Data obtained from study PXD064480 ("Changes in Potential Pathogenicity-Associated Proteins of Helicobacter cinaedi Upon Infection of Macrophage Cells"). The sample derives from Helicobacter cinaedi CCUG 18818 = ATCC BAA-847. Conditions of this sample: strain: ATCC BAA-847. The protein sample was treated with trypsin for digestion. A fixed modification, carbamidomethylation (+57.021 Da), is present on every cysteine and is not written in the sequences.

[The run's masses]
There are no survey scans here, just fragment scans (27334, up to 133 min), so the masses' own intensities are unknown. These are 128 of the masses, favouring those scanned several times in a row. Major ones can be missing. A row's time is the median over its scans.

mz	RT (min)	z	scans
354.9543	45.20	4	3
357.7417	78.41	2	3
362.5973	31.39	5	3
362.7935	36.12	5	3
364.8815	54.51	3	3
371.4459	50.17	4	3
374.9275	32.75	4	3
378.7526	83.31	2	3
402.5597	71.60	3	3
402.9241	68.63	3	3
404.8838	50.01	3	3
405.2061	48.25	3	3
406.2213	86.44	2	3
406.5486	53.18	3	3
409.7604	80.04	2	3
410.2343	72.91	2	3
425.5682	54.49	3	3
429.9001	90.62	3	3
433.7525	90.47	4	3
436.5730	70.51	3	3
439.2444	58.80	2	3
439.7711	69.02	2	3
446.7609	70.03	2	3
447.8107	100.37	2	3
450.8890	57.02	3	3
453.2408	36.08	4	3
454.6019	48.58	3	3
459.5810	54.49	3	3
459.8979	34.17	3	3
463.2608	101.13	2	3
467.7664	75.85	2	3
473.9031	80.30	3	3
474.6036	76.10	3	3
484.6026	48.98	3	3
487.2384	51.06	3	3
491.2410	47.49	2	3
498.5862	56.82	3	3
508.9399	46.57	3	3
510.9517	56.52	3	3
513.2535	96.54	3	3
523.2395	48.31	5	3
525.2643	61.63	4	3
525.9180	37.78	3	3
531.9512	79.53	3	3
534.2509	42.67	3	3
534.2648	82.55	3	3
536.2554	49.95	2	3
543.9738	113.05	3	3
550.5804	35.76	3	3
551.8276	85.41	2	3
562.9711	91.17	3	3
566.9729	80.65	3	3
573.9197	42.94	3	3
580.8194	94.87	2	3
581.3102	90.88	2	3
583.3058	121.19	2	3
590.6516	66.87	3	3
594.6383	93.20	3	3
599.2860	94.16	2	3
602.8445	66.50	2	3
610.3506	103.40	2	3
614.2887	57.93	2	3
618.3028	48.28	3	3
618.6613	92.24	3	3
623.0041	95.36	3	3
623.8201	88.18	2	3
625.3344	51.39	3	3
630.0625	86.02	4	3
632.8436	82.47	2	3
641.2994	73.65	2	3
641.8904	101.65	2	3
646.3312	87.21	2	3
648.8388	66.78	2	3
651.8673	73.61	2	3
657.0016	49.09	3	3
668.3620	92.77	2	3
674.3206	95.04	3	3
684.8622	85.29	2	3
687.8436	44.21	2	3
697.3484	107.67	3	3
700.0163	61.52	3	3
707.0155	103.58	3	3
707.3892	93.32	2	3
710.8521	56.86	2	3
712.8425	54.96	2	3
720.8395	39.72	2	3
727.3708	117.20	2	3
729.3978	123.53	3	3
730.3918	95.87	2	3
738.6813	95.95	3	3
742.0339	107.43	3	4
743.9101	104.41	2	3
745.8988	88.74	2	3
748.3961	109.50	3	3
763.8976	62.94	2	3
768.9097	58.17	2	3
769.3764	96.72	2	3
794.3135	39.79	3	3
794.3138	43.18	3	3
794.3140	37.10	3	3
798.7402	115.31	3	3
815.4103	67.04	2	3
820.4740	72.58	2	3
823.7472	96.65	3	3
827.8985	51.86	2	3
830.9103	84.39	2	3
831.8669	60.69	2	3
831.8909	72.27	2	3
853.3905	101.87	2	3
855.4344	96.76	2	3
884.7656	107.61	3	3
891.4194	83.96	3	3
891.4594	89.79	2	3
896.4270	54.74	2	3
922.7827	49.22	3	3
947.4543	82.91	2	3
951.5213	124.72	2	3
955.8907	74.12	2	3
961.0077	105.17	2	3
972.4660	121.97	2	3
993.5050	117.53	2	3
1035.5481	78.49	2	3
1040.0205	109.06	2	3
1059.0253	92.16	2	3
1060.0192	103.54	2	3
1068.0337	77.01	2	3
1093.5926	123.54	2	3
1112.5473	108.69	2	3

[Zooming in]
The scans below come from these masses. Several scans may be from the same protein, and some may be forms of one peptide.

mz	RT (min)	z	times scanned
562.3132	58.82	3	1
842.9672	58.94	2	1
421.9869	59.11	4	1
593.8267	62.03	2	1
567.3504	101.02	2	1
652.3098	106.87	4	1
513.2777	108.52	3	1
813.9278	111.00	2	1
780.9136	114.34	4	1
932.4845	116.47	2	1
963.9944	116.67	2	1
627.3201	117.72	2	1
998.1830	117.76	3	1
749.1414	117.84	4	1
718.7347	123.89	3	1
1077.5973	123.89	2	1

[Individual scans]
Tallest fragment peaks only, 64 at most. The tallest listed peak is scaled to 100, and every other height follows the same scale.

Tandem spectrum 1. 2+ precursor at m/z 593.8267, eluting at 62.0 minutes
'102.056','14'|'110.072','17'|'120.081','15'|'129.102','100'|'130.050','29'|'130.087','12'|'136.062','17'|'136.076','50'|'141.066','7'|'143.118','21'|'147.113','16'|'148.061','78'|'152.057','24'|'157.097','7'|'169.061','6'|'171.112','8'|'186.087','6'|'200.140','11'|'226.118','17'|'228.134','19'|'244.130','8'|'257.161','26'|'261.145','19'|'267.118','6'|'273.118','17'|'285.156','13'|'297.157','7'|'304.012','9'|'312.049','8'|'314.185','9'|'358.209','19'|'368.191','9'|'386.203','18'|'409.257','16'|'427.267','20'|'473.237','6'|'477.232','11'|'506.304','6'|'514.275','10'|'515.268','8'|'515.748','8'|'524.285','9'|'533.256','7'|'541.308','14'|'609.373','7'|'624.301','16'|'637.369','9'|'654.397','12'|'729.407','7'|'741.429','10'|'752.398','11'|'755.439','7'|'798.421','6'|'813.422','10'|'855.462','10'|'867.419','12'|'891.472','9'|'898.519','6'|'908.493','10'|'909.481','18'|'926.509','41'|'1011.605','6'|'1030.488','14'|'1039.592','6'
Best match: ANKLNLTGGGIE, high, 99%
Explained peaks: 148.06 [y1], 261.15 [y2], 533.26 [y6], 186.09 [b2], 314.19 [b3], 427.27 [b4], 541.31 [b5], 654.40 [b6], 755.44 [b7], 926.51 [b10], 1039.59 [b11], 130.05 [y1-H2O], 855.46 [y9-H2O], 169.06 [b2-NH3], 297.16 [b3-NH3], 409.26 [b4-H2O], 524.29 [b5-NH3], 637.37 [b6-NH3], 908.49 [b10-H2O], 909.48 [b10-NH3], 898.52 [a10], 228.13 [internal GGI], 273.12 [internal TGGG], 285.16 [internal GGGI], 386.20 [internal NLTG], 102.06 [immonium E]

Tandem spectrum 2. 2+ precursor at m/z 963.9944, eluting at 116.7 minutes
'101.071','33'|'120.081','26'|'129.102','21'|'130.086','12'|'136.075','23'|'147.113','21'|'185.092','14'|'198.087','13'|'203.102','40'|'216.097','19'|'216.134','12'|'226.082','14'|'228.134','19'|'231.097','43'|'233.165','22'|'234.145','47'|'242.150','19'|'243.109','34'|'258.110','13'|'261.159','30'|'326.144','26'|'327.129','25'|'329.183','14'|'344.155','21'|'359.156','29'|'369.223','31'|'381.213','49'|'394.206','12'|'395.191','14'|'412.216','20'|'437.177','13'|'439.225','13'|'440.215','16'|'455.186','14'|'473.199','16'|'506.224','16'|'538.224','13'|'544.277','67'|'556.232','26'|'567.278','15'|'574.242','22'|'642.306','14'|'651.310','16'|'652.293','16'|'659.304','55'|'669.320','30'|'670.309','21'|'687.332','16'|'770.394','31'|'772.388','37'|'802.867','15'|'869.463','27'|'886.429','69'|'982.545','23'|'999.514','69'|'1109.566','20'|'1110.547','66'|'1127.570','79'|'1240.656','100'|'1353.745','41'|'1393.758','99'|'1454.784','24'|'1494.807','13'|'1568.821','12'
Best match: TEQNTLIQLNLDYFSK, high, 99%
Explained peaks: 147.11 [y1], 234.15 [y2], 381.21 [y3], 544.28 [y4], 659.30 [y5], 772.39 [y6], 886.43 [y7], 999.51 [y8], 1127.57 [y9], 1240.66 [y10], 1353.75 [y11], 1454.78 [y12], 1568.82 [y13], 231.10 [b2], 359.16 [b3], 473.20 [b4], 574.24 [b5], 687.33 [b6], 129.10 [y1-H2O], 130.09 [y1-NH3], 216.13 [y2-H2O], 1109.57 [y9-H2O], 1110.55 [y9-NH3], 455.19 [b4-H2O], 556.23 [b5-H2O], 669.32 [b6-H2O], 670.31 [b6-NH3], 203.10 [a2], 198.09 [internal NT-H2O], 216.10 [internal NT], 228.13 [internal LN], 242.15 [internal IQ], 243.11 [internal QN], 258.11 [internal EQ], 326.14 [internal QNT-H2O], 329.18 [internal NTL], 344.16 [internal QNT], 506.22 [internal NLDY], 101.07 [immonium Q], 120.08 [immonium F], 136.08 [immonium Y]

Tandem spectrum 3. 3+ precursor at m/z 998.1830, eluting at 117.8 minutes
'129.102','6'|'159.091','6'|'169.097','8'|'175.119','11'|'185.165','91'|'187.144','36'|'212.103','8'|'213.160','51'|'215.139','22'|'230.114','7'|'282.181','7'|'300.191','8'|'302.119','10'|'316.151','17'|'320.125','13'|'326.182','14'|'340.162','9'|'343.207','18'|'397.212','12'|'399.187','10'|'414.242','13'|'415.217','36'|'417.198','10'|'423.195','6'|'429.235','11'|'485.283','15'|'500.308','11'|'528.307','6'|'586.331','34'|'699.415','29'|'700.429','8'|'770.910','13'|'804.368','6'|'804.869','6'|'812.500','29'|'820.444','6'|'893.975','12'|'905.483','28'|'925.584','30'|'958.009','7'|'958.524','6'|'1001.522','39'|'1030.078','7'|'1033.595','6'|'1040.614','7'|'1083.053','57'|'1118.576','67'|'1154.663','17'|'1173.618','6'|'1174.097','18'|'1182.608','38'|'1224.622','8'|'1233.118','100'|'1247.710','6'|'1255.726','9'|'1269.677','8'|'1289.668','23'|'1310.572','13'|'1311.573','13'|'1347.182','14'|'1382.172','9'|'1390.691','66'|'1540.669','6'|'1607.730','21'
Best match: LVSDITQAYSQFVRDDNDILITAAPAR, high, 99%
Explained peaks: 175.12 [y1], 343.21 [y3], 414.24 [y4], 485.28 [y5], 586.33 [y6], 699.42 [y7], 812.50 [y8], 925.58 [y9], 1040.61 [y10], 1154.66 [y11], 1269.68 [y12], 770.91 [y14++], 820.44 [y15++], 893.98 [y16++], 958.01 [y17++], 1001.52 [y18++], 1083.05 [y19++], 1118.58 [y20++], 1182.61 [y21++], 1233.12 [y22++], 1289.67 [y23++], 1347.18 [y24++], 1390.69 [y25++], 213.16 [b2], 300.19 [b3], 415.22 [b4], 528.31 [b5], 326.18 [y3-NH3], 1174.10 [y21-NH3++], 1224.62 [y22-NH3++], 1382.17 [y25-NH3++], 282.18 [b3-H2O], 397.21 [b4-H2O], 185.17 [a2], 500.31 [a5], 169.10 [internal AP], 187.14 [internal IT-CO], 212.10 [internal TQ-H2O], 215.14 [internal IT], 230.11 [internal TQ], 316.15 [internal SDI], 417.20 [internal SDIT]

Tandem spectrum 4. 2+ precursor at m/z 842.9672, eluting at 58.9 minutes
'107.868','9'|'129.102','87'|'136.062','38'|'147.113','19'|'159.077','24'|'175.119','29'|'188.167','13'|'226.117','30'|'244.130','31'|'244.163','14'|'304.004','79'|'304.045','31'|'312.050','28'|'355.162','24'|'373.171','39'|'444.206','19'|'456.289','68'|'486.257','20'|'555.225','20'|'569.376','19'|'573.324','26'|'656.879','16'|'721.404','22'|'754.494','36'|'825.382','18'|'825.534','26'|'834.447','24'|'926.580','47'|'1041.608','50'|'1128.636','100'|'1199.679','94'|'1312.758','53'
Best match: DKELASDTAGKLPAIR, high, 99%
Explained peaks: 175.12 [y1], 456.29 [y4], 569.38 [y5], 754.49 [y7], 825.53 [y8], 926.58 [y9], 1041.61 [y10], 1128.64 [y11], 1199.68 [y12], 1312.76 [y13], 656.88 [y13++], 721.40 [y14++], 244.13 [b2], 373.17 [b3], 486.26 [b4], 226.12 [b2-H2O], 355.16 [b3-H2O], 834.45 [precursor-NH3++], 159.08 [internal AS]

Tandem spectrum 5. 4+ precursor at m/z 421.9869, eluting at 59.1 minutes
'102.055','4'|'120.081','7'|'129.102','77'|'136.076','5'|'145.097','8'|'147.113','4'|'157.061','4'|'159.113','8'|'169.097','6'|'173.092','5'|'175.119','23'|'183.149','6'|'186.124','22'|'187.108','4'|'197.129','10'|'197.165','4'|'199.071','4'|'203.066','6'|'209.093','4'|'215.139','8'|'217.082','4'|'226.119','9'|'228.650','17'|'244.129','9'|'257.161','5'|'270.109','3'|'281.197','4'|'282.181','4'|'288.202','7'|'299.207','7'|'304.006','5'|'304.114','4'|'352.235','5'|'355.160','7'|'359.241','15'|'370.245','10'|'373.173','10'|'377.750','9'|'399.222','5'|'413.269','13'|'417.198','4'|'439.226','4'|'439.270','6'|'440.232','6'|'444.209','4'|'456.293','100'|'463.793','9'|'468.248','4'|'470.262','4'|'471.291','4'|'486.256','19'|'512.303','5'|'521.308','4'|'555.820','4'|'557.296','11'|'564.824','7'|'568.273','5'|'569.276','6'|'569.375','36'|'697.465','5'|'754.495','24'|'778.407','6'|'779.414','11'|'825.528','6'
The same neutral mass as scan 4, in a different charge state and at about the same time. Shared peaks include that scan's b2, b3, b4, y1, y4, y5, y7 and y8.
Best match: DKELASDTAGKLPAIR, high, 99%
Explained peaks: 175.12 [y1], 288.20 [y2], 359.24 [y3], 456.29 [y4], 228.65 [y4++], 569.38 [y5], 697.47 [y6], 754.50 [y7], 377.75 [y7++], 825.53 [y8], 413.27 [y8++], 463.79 [y9++], 521.31 [y10++], 564.82 [y11++], 244.13 [b2], 373.17 [b3], 486.26 [b4], 557.30 [b5], 439.27 [y4-NH3], 512.30 [y10-H2O++], 555.82 [y11-H2O++], 226.12 [b2-H2O], 355.16 [b3-H2O], 468.25 [b4-H2O], 145.10 [internal TA-CO], 169.10 [internal PA], 173.09 [internal TA], 186.12 [internal GK], 199.07 [internal DT-H2O], 203.07 [internal SD], 217.08 [internal DT], 257.16 [internal AGK], 282.18 [internal LPA], 299.21 [internal GKL], 304.11 [internal SDT], 370.25 [internal AGKL], 102.06 [immonium E]

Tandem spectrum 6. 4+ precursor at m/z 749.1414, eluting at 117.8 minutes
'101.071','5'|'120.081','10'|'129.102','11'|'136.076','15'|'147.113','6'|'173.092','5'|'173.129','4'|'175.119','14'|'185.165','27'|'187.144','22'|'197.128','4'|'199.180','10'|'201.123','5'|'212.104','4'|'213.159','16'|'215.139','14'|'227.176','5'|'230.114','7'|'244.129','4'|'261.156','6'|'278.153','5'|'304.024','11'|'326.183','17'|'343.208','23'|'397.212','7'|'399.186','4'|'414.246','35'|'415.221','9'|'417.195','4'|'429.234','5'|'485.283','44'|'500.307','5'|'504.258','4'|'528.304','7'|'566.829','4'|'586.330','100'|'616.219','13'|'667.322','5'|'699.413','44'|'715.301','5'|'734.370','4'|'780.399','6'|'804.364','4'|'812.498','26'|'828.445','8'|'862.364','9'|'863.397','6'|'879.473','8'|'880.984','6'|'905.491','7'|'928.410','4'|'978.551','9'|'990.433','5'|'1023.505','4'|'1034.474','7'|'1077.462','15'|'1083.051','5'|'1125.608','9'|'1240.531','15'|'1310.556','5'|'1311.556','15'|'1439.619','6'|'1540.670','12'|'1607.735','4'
Best match: LVSDITQAYSQFVRDDNDILITAAPAR selected as M+1, fairly high, 90%
Explained peaks: 175.12 [y1], 343.21 [y3], 414.25 [y4], 485.28 [y5], 586.33 [y6], 699.41 [y7], 812.50 [y8], 1083.05 [y19++], 213.16 [b2], 415.22 [b4], 528.30 [b5], 828.45 [b8], 1034.47 [b18++], 326.18 [y3-NH3], 397.21 [b4-H2O], 185.17 [a2], 500.31 [a5], 173.09 [internal TA], 187.14 [internal IT-CO], 197.13 [internal IT-H2O], 199.18 [internal IL-CO], 212.10 [internal TQ-H2O], 215.14 [internal IT], 227.18 [internal IL], 230.11 [internal TQ], 244.13 [internal TAA], 417.20 [internal SDIT], 101.07 [immonium Q], 120.08 [immonium F], 136.08 [immonium Y]

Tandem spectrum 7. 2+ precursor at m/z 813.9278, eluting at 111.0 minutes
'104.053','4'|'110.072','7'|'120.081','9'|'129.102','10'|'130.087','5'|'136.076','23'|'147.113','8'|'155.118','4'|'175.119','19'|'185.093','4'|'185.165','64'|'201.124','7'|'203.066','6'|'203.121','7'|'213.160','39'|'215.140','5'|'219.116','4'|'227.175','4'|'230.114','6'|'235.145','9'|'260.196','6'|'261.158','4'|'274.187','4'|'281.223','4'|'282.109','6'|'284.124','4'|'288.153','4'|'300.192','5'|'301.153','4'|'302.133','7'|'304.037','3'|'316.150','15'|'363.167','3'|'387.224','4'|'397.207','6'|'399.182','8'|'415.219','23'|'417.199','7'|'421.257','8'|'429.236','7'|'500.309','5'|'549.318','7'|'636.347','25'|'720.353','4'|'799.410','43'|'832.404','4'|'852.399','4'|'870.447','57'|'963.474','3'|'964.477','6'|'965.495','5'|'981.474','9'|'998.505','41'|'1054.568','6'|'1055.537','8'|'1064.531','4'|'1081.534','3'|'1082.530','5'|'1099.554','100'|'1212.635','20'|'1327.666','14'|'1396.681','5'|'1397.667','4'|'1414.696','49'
Against scan 3, the neutral mass is about 1365.69 Da lighter. Recurring here: that scan's b2, b3, b4 and y1.
Best match: LVSDITQAYSQFVR, high, 99%
Explained peaks: 175.12 [y1], 274.19 [y2], 421.26 [y3], 549.32 [y4], 636.35 [y5], 799.41 [y6], 870.45 [y7], 998.51 [y8], 1099.55 [y9], 1212.64 [y10], 1327.67 [y11], 1414.70 [y12], 213.16 [b2], 300.19 [b3], 415.22 [b4], 981.47 [y8-NH3], 1081.53 [y9-H2O], 1082.53 [y9-NH3], 1396.68 [y12-H2O], 1397.67 [y12-NH3], 397.21 [b4-H2O], 185.17 [a2], 387.22 [a4], 203.07 [internal SD], 215.14 [internal IT], 230.11 [internal TQ], 284.12 [internal VSD-H2O], 301.15 [internal TQA], 302.13 [internal VSD], 316.15 [internal SDI], 363.17 [internal QAY], 417.20 [internal SDIT], 120.08 [immonium F], 136.08 [immonium Y]

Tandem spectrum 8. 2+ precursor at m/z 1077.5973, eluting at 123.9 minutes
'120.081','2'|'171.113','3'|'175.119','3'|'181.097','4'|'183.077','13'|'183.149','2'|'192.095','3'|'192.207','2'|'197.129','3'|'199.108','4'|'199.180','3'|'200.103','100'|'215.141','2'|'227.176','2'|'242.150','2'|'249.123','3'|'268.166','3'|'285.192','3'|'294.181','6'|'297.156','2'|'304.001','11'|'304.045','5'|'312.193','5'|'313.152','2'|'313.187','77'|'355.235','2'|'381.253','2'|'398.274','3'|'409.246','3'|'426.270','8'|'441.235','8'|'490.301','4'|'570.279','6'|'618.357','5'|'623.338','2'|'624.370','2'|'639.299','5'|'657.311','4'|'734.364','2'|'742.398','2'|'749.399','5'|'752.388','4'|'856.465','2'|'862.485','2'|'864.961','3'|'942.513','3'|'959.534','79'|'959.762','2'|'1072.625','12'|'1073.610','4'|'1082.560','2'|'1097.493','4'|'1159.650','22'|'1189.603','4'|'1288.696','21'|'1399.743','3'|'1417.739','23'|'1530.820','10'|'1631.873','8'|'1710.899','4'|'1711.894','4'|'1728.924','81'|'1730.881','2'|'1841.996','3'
Best match: AQILPTLEESLPLMQTLTR, high, 99%
Explained peaks: 175.12 [y1], 490.30 [y4], 618.36 [y5], 749.40 [y6], 862.49 [y7], 959.53 [y8], 1072.63 [y9], 1159.65 [y10], 1288.70 [y11], 1417.74 [y12], 1530.82 [y13], 1631.87 [y14], 1728.92 [y15], 864.96 [y15++], 1842.00 [y16], 200.10 [b2], 313.19 [b3], 426.27 [b4], 624.37 [b6], 1082.56 [b10], 942.51 [y8-NH3], 1399.74 [y12-H2O], 1710.90 [y15-H2O], 1711.89 [y15-NH3], 183.08 [b2-NH3], 409.25 [b4-NH3], 285.19 [a3], 398.27 [a4], 171.11 [internal PT-CO], 181.10 [internal PT-H2O], 197.13 [internal TL-H2O], 199.11 [internal PT], 199.18 [internal IL-CO], 215.14 [internal TL], 227.18 [internal IL], 242.15 [internal QI], 294.18 [internal LPT-H2O], 312.19 [internal LPT], 355.24 [internal QIL], 441.24 [internal PTLE], 570.28 [internal PTLEE], 657.31 [internal PTLEES]

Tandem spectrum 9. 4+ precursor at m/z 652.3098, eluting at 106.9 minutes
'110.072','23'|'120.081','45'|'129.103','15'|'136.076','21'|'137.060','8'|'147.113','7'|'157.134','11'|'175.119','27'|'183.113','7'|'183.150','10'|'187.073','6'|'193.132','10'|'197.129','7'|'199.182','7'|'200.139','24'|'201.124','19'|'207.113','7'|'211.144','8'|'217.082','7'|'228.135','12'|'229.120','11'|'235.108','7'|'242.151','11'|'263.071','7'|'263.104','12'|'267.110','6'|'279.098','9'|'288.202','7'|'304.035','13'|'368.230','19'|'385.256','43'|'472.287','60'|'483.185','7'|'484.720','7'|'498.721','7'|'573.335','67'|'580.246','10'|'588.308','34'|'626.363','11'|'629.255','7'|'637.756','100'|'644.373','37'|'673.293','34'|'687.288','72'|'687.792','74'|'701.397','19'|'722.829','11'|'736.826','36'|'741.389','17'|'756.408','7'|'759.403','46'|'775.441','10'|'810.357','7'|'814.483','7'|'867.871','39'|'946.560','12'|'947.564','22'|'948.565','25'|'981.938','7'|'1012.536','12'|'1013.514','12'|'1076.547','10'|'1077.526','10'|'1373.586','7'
Best match: SEEHFQTHYDVVFDLDATSPLR, high, 99%
Explained peaks: 175.12 [y1], 288.20 [y2], 385.26 [y3], 193.13 [y3++], 472.29 [y4], 573.34 [y5], 644.37 [y6], 759.40 [y7], 217.08 [b2], 483.19 [b4], 498.72 [b8++], 580.25 [b9++], 637.76 [b10++], 1373.59 [b11], 687.29 [b11++], 736.83 [b12++], 810.36 [b13++], 867.87 [b14++], 981.94 [b16++], 368.23 [y3-NH3], 228.14 [y4-NH3++], 626.36 [y6-H2O], 741.39 [y7-H2O], 629.26 [b10-NH3++], 183.15 [internal PL-CO], 187.07 [internal DA], 201.12 [internal DL-CO], 211.14 [internal PL], 229.12 [internal DL], 235.11 [internal FD-CO], 263.10 [internal FD], 267.11 [internal EH], 279.10 [internal YD], 110.07 [immonium H], 120.08 [immonium F], 136.08 [immonium Y], 687.79 [b11++ iso1]

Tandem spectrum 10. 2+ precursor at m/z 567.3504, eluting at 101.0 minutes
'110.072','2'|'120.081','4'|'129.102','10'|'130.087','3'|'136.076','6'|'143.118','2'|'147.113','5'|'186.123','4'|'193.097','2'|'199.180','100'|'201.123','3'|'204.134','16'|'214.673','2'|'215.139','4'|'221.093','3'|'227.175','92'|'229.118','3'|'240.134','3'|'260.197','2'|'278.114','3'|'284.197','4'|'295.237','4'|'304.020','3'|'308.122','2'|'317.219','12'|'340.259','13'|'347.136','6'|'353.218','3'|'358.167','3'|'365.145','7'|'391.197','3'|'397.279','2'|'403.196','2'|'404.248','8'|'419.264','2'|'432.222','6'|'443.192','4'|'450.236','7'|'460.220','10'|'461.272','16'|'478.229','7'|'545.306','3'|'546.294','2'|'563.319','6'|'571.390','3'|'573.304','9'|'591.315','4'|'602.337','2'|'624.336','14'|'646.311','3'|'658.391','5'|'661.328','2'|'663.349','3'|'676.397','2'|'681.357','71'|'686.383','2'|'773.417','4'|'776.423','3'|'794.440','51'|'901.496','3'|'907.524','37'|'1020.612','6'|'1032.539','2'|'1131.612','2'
Best match: ILIIGYGSIGK, high, 99%
Explained peaks: 147.11 [y1], 204.13 [y2], 317.22 [y3], 404.25 [y4], 461.27 [y5], 624.34 [y6], 681.36 [y7], 794.44 [y8], 907.52 [y9], 1020.61 [y10], 227.18 [b2], 340.26 [b3], 129.10 [y1-H2O], 130.09 [y1-NH3], 186.12 [y2-H2O], 663.35 [y7-H2O], 776.42 [y8-H2O], 199.18 [a2], 193.10 [internal GY-CO], 201.12 [internal SI], 221.09 [internal GY], 278.11 [internal GYG], 284.20 [internal IIG], 308.12 [internal YGS], 365.15 [internal GYGS], 391.20 [internal IGYG], 397.28 [internal LIIG], 136.08 [immonium Y]

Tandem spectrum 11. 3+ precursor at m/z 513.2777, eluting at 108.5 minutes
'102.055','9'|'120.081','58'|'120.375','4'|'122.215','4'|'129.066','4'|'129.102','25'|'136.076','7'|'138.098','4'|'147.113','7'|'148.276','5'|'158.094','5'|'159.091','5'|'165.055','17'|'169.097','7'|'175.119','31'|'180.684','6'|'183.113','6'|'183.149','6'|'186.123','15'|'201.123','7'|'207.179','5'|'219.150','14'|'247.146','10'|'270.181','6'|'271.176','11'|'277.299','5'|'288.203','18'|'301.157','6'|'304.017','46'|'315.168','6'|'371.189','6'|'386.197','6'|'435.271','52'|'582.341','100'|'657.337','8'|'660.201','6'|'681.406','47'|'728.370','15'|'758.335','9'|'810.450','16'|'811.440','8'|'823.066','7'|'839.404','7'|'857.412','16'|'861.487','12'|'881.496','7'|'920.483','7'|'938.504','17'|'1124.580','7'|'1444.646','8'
Best match: VGKEWGAEVFFLR, high, 99%
Explained peaks: 175.12 [y1], 288.20 [y2], 435.27 [y3], 582.34 [y4], 681.41 [y5], 810.45 [y6], 881.50 [y7], 938.50 [y8], 1124.58 [y9], 657.34 [b6], 728.37 [b7], 857.41 [b8], 158.09 [y1-NH3], 271.18 [y2-NH3], 920.48 [y8-H2O], 839.40 [b8-H2O], 129.10 [a2], 129.07 [internal GA], 186.12 [internal GK], 219.15 [internal VF-CO], 247.15 [internal VF], 315.17 [internal GKE], 102.06 [immonium E], 120.08 [immonium F], 159.09 [immonium W]

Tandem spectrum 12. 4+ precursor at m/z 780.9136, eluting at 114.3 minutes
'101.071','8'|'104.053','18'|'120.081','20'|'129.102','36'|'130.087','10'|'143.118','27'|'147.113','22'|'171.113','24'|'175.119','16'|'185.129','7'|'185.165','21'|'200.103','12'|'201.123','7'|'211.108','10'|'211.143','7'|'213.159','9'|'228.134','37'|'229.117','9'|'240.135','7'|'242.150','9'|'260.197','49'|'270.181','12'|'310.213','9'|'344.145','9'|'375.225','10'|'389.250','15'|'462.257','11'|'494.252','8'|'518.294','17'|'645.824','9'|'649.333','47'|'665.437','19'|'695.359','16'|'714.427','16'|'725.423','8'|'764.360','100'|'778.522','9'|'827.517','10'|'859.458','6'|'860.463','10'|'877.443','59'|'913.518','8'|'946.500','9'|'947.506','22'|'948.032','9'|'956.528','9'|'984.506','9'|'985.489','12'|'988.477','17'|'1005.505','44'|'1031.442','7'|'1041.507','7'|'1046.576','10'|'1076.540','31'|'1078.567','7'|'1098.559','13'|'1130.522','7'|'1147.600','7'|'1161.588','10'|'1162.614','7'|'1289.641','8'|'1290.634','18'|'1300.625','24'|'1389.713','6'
Against scan 3, this peptide measures about 128.10 Da heavier. Recurring here: scan 3's b2. Shifted by that mass: scan 3's y6 to 714.43 (y7 here), y7 to 827.52 (y8 here).
Best match: LVSDITQAYSQFVRDDNDILITAAPARK, low, 60%
Explained peaks: 147.11 [y1], 714.43 [y7], 827.52 [y8], 213.16 [b2], 129.10 [y1-H2O], 130.09 [y1-NH3], 185.17 [a2], 101.07 [immonium Q], 120.08 [immonium F]

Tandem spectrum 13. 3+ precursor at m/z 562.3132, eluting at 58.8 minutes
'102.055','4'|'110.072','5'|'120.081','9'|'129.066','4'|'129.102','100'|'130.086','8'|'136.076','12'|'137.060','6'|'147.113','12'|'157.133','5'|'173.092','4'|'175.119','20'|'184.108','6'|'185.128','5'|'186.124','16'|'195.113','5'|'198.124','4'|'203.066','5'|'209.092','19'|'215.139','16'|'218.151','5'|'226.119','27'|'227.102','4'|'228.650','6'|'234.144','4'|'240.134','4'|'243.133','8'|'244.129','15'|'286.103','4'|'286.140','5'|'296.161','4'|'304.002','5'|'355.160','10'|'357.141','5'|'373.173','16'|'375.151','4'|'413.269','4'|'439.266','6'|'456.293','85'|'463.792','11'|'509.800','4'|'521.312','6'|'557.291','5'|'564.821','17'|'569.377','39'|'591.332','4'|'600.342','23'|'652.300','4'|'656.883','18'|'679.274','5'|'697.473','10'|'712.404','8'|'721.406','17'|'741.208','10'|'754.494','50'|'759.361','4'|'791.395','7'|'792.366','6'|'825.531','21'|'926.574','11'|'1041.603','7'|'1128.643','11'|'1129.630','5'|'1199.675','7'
The same neutral mass as scan 5, in a different charge state and at about the same time. The peaks in common include that scan's y5, y6, y7, y8, y8++, y9++, y10++ and y11++.
Best match: DKELASDTAGKLPAIR, high, 99%
Explained peaks: 175.12 [y1], 456.29 [y4], 228.65 [y4++], 569.38 [y5], 697.47 [y6], 754.49 [y7], 825.53 [y8], 413.27 [y8++], 926.57 [y9], 463.79 [y9++], 1041.60 [y10], 521.31 [y10++], 1128.64 [y11], 564.82 [y11++], 1199.68 [y12], 600.34 [y12++], 656.88 [y13++], 721.41 [y14++], 244.13 [b2], 373.17 [b3], 557.29 [b5], 439.27 [y4-NH3], 591.33 [y12-H2O++], 712.40 [y14-H2O++], 226.12 [b2-H2O], 227.10 [b2-NH3], 355.16 [b3-H2O], 129.07 [internal AG], 157.13 [internal LA-CO], 173.09 [internal TA], 185.13 [internal LA], 186.12 [internal GK], 203.07 [internal SD], 215.14 [internal EL-CO], 243.13 [internal EL], 375.15 [internal ASDT], 102.06 [immonium E]

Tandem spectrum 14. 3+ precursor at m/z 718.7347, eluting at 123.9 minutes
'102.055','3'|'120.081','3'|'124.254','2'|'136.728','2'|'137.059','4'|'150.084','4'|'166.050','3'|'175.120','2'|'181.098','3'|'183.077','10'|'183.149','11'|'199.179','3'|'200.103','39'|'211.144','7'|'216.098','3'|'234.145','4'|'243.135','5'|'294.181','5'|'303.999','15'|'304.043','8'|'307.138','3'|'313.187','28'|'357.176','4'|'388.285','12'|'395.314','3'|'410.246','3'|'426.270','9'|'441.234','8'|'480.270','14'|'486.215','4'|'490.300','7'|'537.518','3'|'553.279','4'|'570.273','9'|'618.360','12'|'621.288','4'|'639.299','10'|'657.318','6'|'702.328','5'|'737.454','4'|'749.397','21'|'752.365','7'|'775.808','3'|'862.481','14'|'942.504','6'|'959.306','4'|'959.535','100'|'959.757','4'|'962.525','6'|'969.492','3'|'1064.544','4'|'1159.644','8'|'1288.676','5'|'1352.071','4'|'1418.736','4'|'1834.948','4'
Same neutral mass as scan 8, at another charge and at about the same time. The peaks in common include scan 8's b4, y1, y4, y5, y6, y7, y8 and y10.
Best match: AQILPTLEESLPLMQTLTR, high, 99%
Explained peaks: 175.12 [y1], 490.30 [y4], 618.36 [y5], 749.40 [y6], 862.48 [y7], 959.54 [y8], 480.27 [y8++], 1159.64 [y10], 200.10 [b2], 313.19 [b3], 426.27 [b4], 737.45 [b7], 942.50 [y8-NH3], 183.08 [b2-NH3], 183.15 [internal LP-CO], 211.14 [internal LP], 243.14 [internal LE], 441.23 [internal PTLE], 570.27 [internal PTLEE], 102.06 [immonium E]

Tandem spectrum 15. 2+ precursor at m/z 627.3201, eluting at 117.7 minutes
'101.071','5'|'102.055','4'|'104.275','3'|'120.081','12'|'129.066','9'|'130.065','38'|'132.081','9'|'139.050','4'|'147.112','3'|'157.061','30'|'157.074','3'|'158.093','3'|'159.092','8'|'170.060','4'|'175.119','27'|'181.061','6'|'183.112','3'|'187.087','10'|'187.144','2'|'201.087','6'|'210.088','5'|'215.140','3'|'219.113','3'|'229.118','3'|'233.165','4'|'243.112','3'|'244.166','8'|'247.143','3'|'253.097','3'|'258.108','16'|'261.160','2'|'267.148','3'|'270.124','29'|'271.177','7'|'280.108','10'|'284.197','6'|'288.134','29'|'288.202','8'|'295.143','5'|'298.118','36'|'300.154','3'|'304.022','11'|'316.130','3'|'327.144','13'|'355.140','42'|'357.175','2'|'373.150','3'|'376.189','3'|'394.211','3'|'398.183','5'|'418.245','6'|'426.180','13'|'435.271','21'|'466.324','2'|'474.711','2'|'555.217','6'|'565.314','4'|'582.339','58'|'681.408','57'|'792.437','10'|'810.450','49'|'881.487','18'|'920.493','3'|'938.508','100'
Against scan 11, the neutral mass is about 284.19 Da lighter. Shared peaks include scan 11's y1, y2, y3, y4, y5, y6, y7 and y8. Shifted by that mass: scan 11's b6 to 373.15 (b3 here).
Best match: EWGAEVFFLR, high, 99%
Explained peaks: 175.12 [y1], 288.20 [y2], 435.27 [y3], 582.34 [y4], 681.41 [y5], 810.45 [y6], 881.49 [y7], 938.51 [y8], 316.13 [b2], 373.15 [b3], 158.09 [y1-NH3], 271.18 [y2-NH3], 418.25 [y3-NH3], 565.31 [y4-NH3], 792.44 [y6-H2O], 920.49 [y8-H2O], 298.12 [b2-H2O], 355.14 [b3-H2O], 426.18 [b4-H2O], 555.22 [b5-H2O], 102.06 [a1], 288.13 [a2], 101.07 [internal GA-CO], 129.07 [internal GA], 201.09 [internal AE], 229.12 [internal EV], 233.17 [internal FL-CO], 247.14 [internal VF], 258.11 [internal GAE], 261.16 [internal FL], 267.15 [internal FF-CO], 295.14 [internal FF], 300.15 [internal AEV], 357.18 [internal GAEV], 376.19 [internal EVF], 394.21 [internal VFF], 120.08 [immonium F], 159.09 [immonium W]

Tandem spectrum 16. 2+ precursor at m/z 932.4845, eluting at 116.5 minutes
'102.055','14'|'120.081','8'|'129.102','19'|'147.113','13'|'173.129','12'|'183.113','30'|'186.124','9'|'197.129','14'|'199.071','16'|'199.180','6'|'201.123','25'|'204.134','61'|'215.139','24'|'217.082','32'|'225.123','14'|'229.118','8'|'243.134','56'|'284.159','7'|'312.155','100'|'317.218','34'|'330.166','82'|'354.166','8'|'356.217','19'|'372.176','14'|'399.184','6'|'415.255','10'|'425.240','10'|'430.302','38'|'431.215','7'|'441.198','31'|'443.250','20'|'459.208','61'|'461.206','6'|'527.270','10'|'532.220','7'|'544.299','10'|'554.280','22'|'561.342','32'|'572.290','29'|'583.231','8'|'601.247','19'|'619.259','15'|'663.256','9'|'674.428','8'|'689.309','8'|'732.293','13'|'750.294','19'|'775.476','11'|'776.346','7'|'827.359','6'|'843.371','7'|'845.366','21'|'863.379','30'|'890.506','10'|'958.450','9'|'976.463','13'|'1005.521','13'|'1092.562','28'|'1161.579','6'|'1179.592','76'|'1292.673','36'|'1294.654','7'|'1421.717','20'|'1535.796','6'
Best match: ISELEISSDDTLMLIGK, high, 99%
Explained peaks: 147.11 [y1], 204.13 [y2], 317.22 [y3], 430.30 [y4], 561.34 [y5], 674.43 [y6], 775.48 [y7], 890.51 [y8], 1005.52 [y9], 1092.56 [y10], 1179.59 [y11], 1292.67 [y12], 1421.72 [y13], 201.12 [b2], 330.17 [b3], 443.25 [b4], 572.29 [b5], 129.10 [y1-H2O], 186.12 [y2-H2O], 1161.58 [y11-H2O], 183.11 [b2-H2O], 312.16 [b3-H2O], 425.24 [b4-H2O], 554.28 [b5-H2O], 173.13 [a2], 415.26 [a4], 544.30 [a5], 197.13 [internal TL-H2O], 199.07 [internal SE-H2O], 215.14 [internal TL], 217.08 [internal SE], 225.12 [internal EL-H2O], 243.13 [internal EL], 354.17 [internal ELE-H2O], 356.22 [internal LEI], 372.18 [internal ELE], 459.21 [internal SELE], 461.21 [internal DTLM], 102.06 [immonium E]

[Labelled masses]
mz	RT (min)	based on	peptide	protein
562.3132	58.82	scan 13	DKELASDTAGKLPAIR	N-acylneuraminate cytidylyltransferase (A0AAI8MMJ2)
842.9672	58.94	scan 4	DKELASDTAGKLPAIR	N-acylneuraminate cytidylyltransferase (A0AAI8MMJ2)
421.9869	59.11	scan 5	DKELASDTAGKLPAIR	N-acylneuraminate cytidylyltransferase (A0AAI8MMJ2)
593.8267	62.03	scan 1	ANKLNLTGGGIE	N-acylneuraminate cytidylyltransferase (A0AAI8MMJ2)
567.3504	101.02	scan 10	ILIIGYGSIGK	N-acylneuraminate cytidylyltransferase (A0AAI8MMJ2)
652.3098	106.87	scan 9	SEEHFQTHYDVVFDLDATSPLR	N-acylneuraminate cytidylyltransferase (A0AAI8MMJ2)
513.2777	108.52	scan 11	VGKEWGAEVFFLR	N-acylneuraminate cytidylyltransferase (A0AAI8MMJ2)
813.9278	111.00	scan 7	LVSDITQAYSQFVR	N-acylneuraminate cytidylyltransferase (A0AAI8MMJ2)
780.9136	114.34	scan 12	LVSDITQAYSQFVRDDNDILITAAPARK (uncertain)	N-acylneuraminate cytidylyltransferase (A0AAI8MMJ2), if the peptide is right
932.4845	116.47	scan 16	ISELEISSDDTLMLIGK	N-acylneuraminate cytidylyltransferase (A0AAI8MMJ2)
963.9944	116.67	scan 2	TEQNTLIQLNLDYFSK	N-acylneuraminate cytidylyltransferase (A0AAI8MMJ2)
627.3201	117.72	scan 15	EWGAEVFFLR	N-acylneuraminate cytidylyltransferase (A0AAI8MMJ2)
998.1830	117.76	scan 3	LVSDITQAYSQFVRDDNDILITAAPAR	N-acylneuraminate cytidylyltransferase (A0AAI8MMJ2)
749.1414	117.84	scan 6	LVSDITQAYSQFVRDDNDILITAAPAR selected as M+1	N-acylneuraminate cytidylyltransferase (A0AAI8MMJ2)
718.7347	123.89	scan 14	AQILPTLEESLPLMQTLTR	N-acylneuraminate cytidylyltransferase (A0AAI8MMJ2)
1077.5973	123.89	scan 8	AQILPTLEESLPLMQTLTR	N-acylneuraminate cytidylyltransferase (A0AAI8MMJ2)

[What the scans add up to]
- Scans 1, 2, 3, 4, 5, 6, 7, 8, 9, 10, 11, 13, 14, 15 and 16: 11 peptides of N-acylneuraminate cytidylyltransferase (HCBAA847_0758, A0AAI8MMJ2). These scans cover residues 5-15, 191-223, 299-317, 382-410, 416-464 and 557-568 of its 568 residues. Scan 12 may belong here too.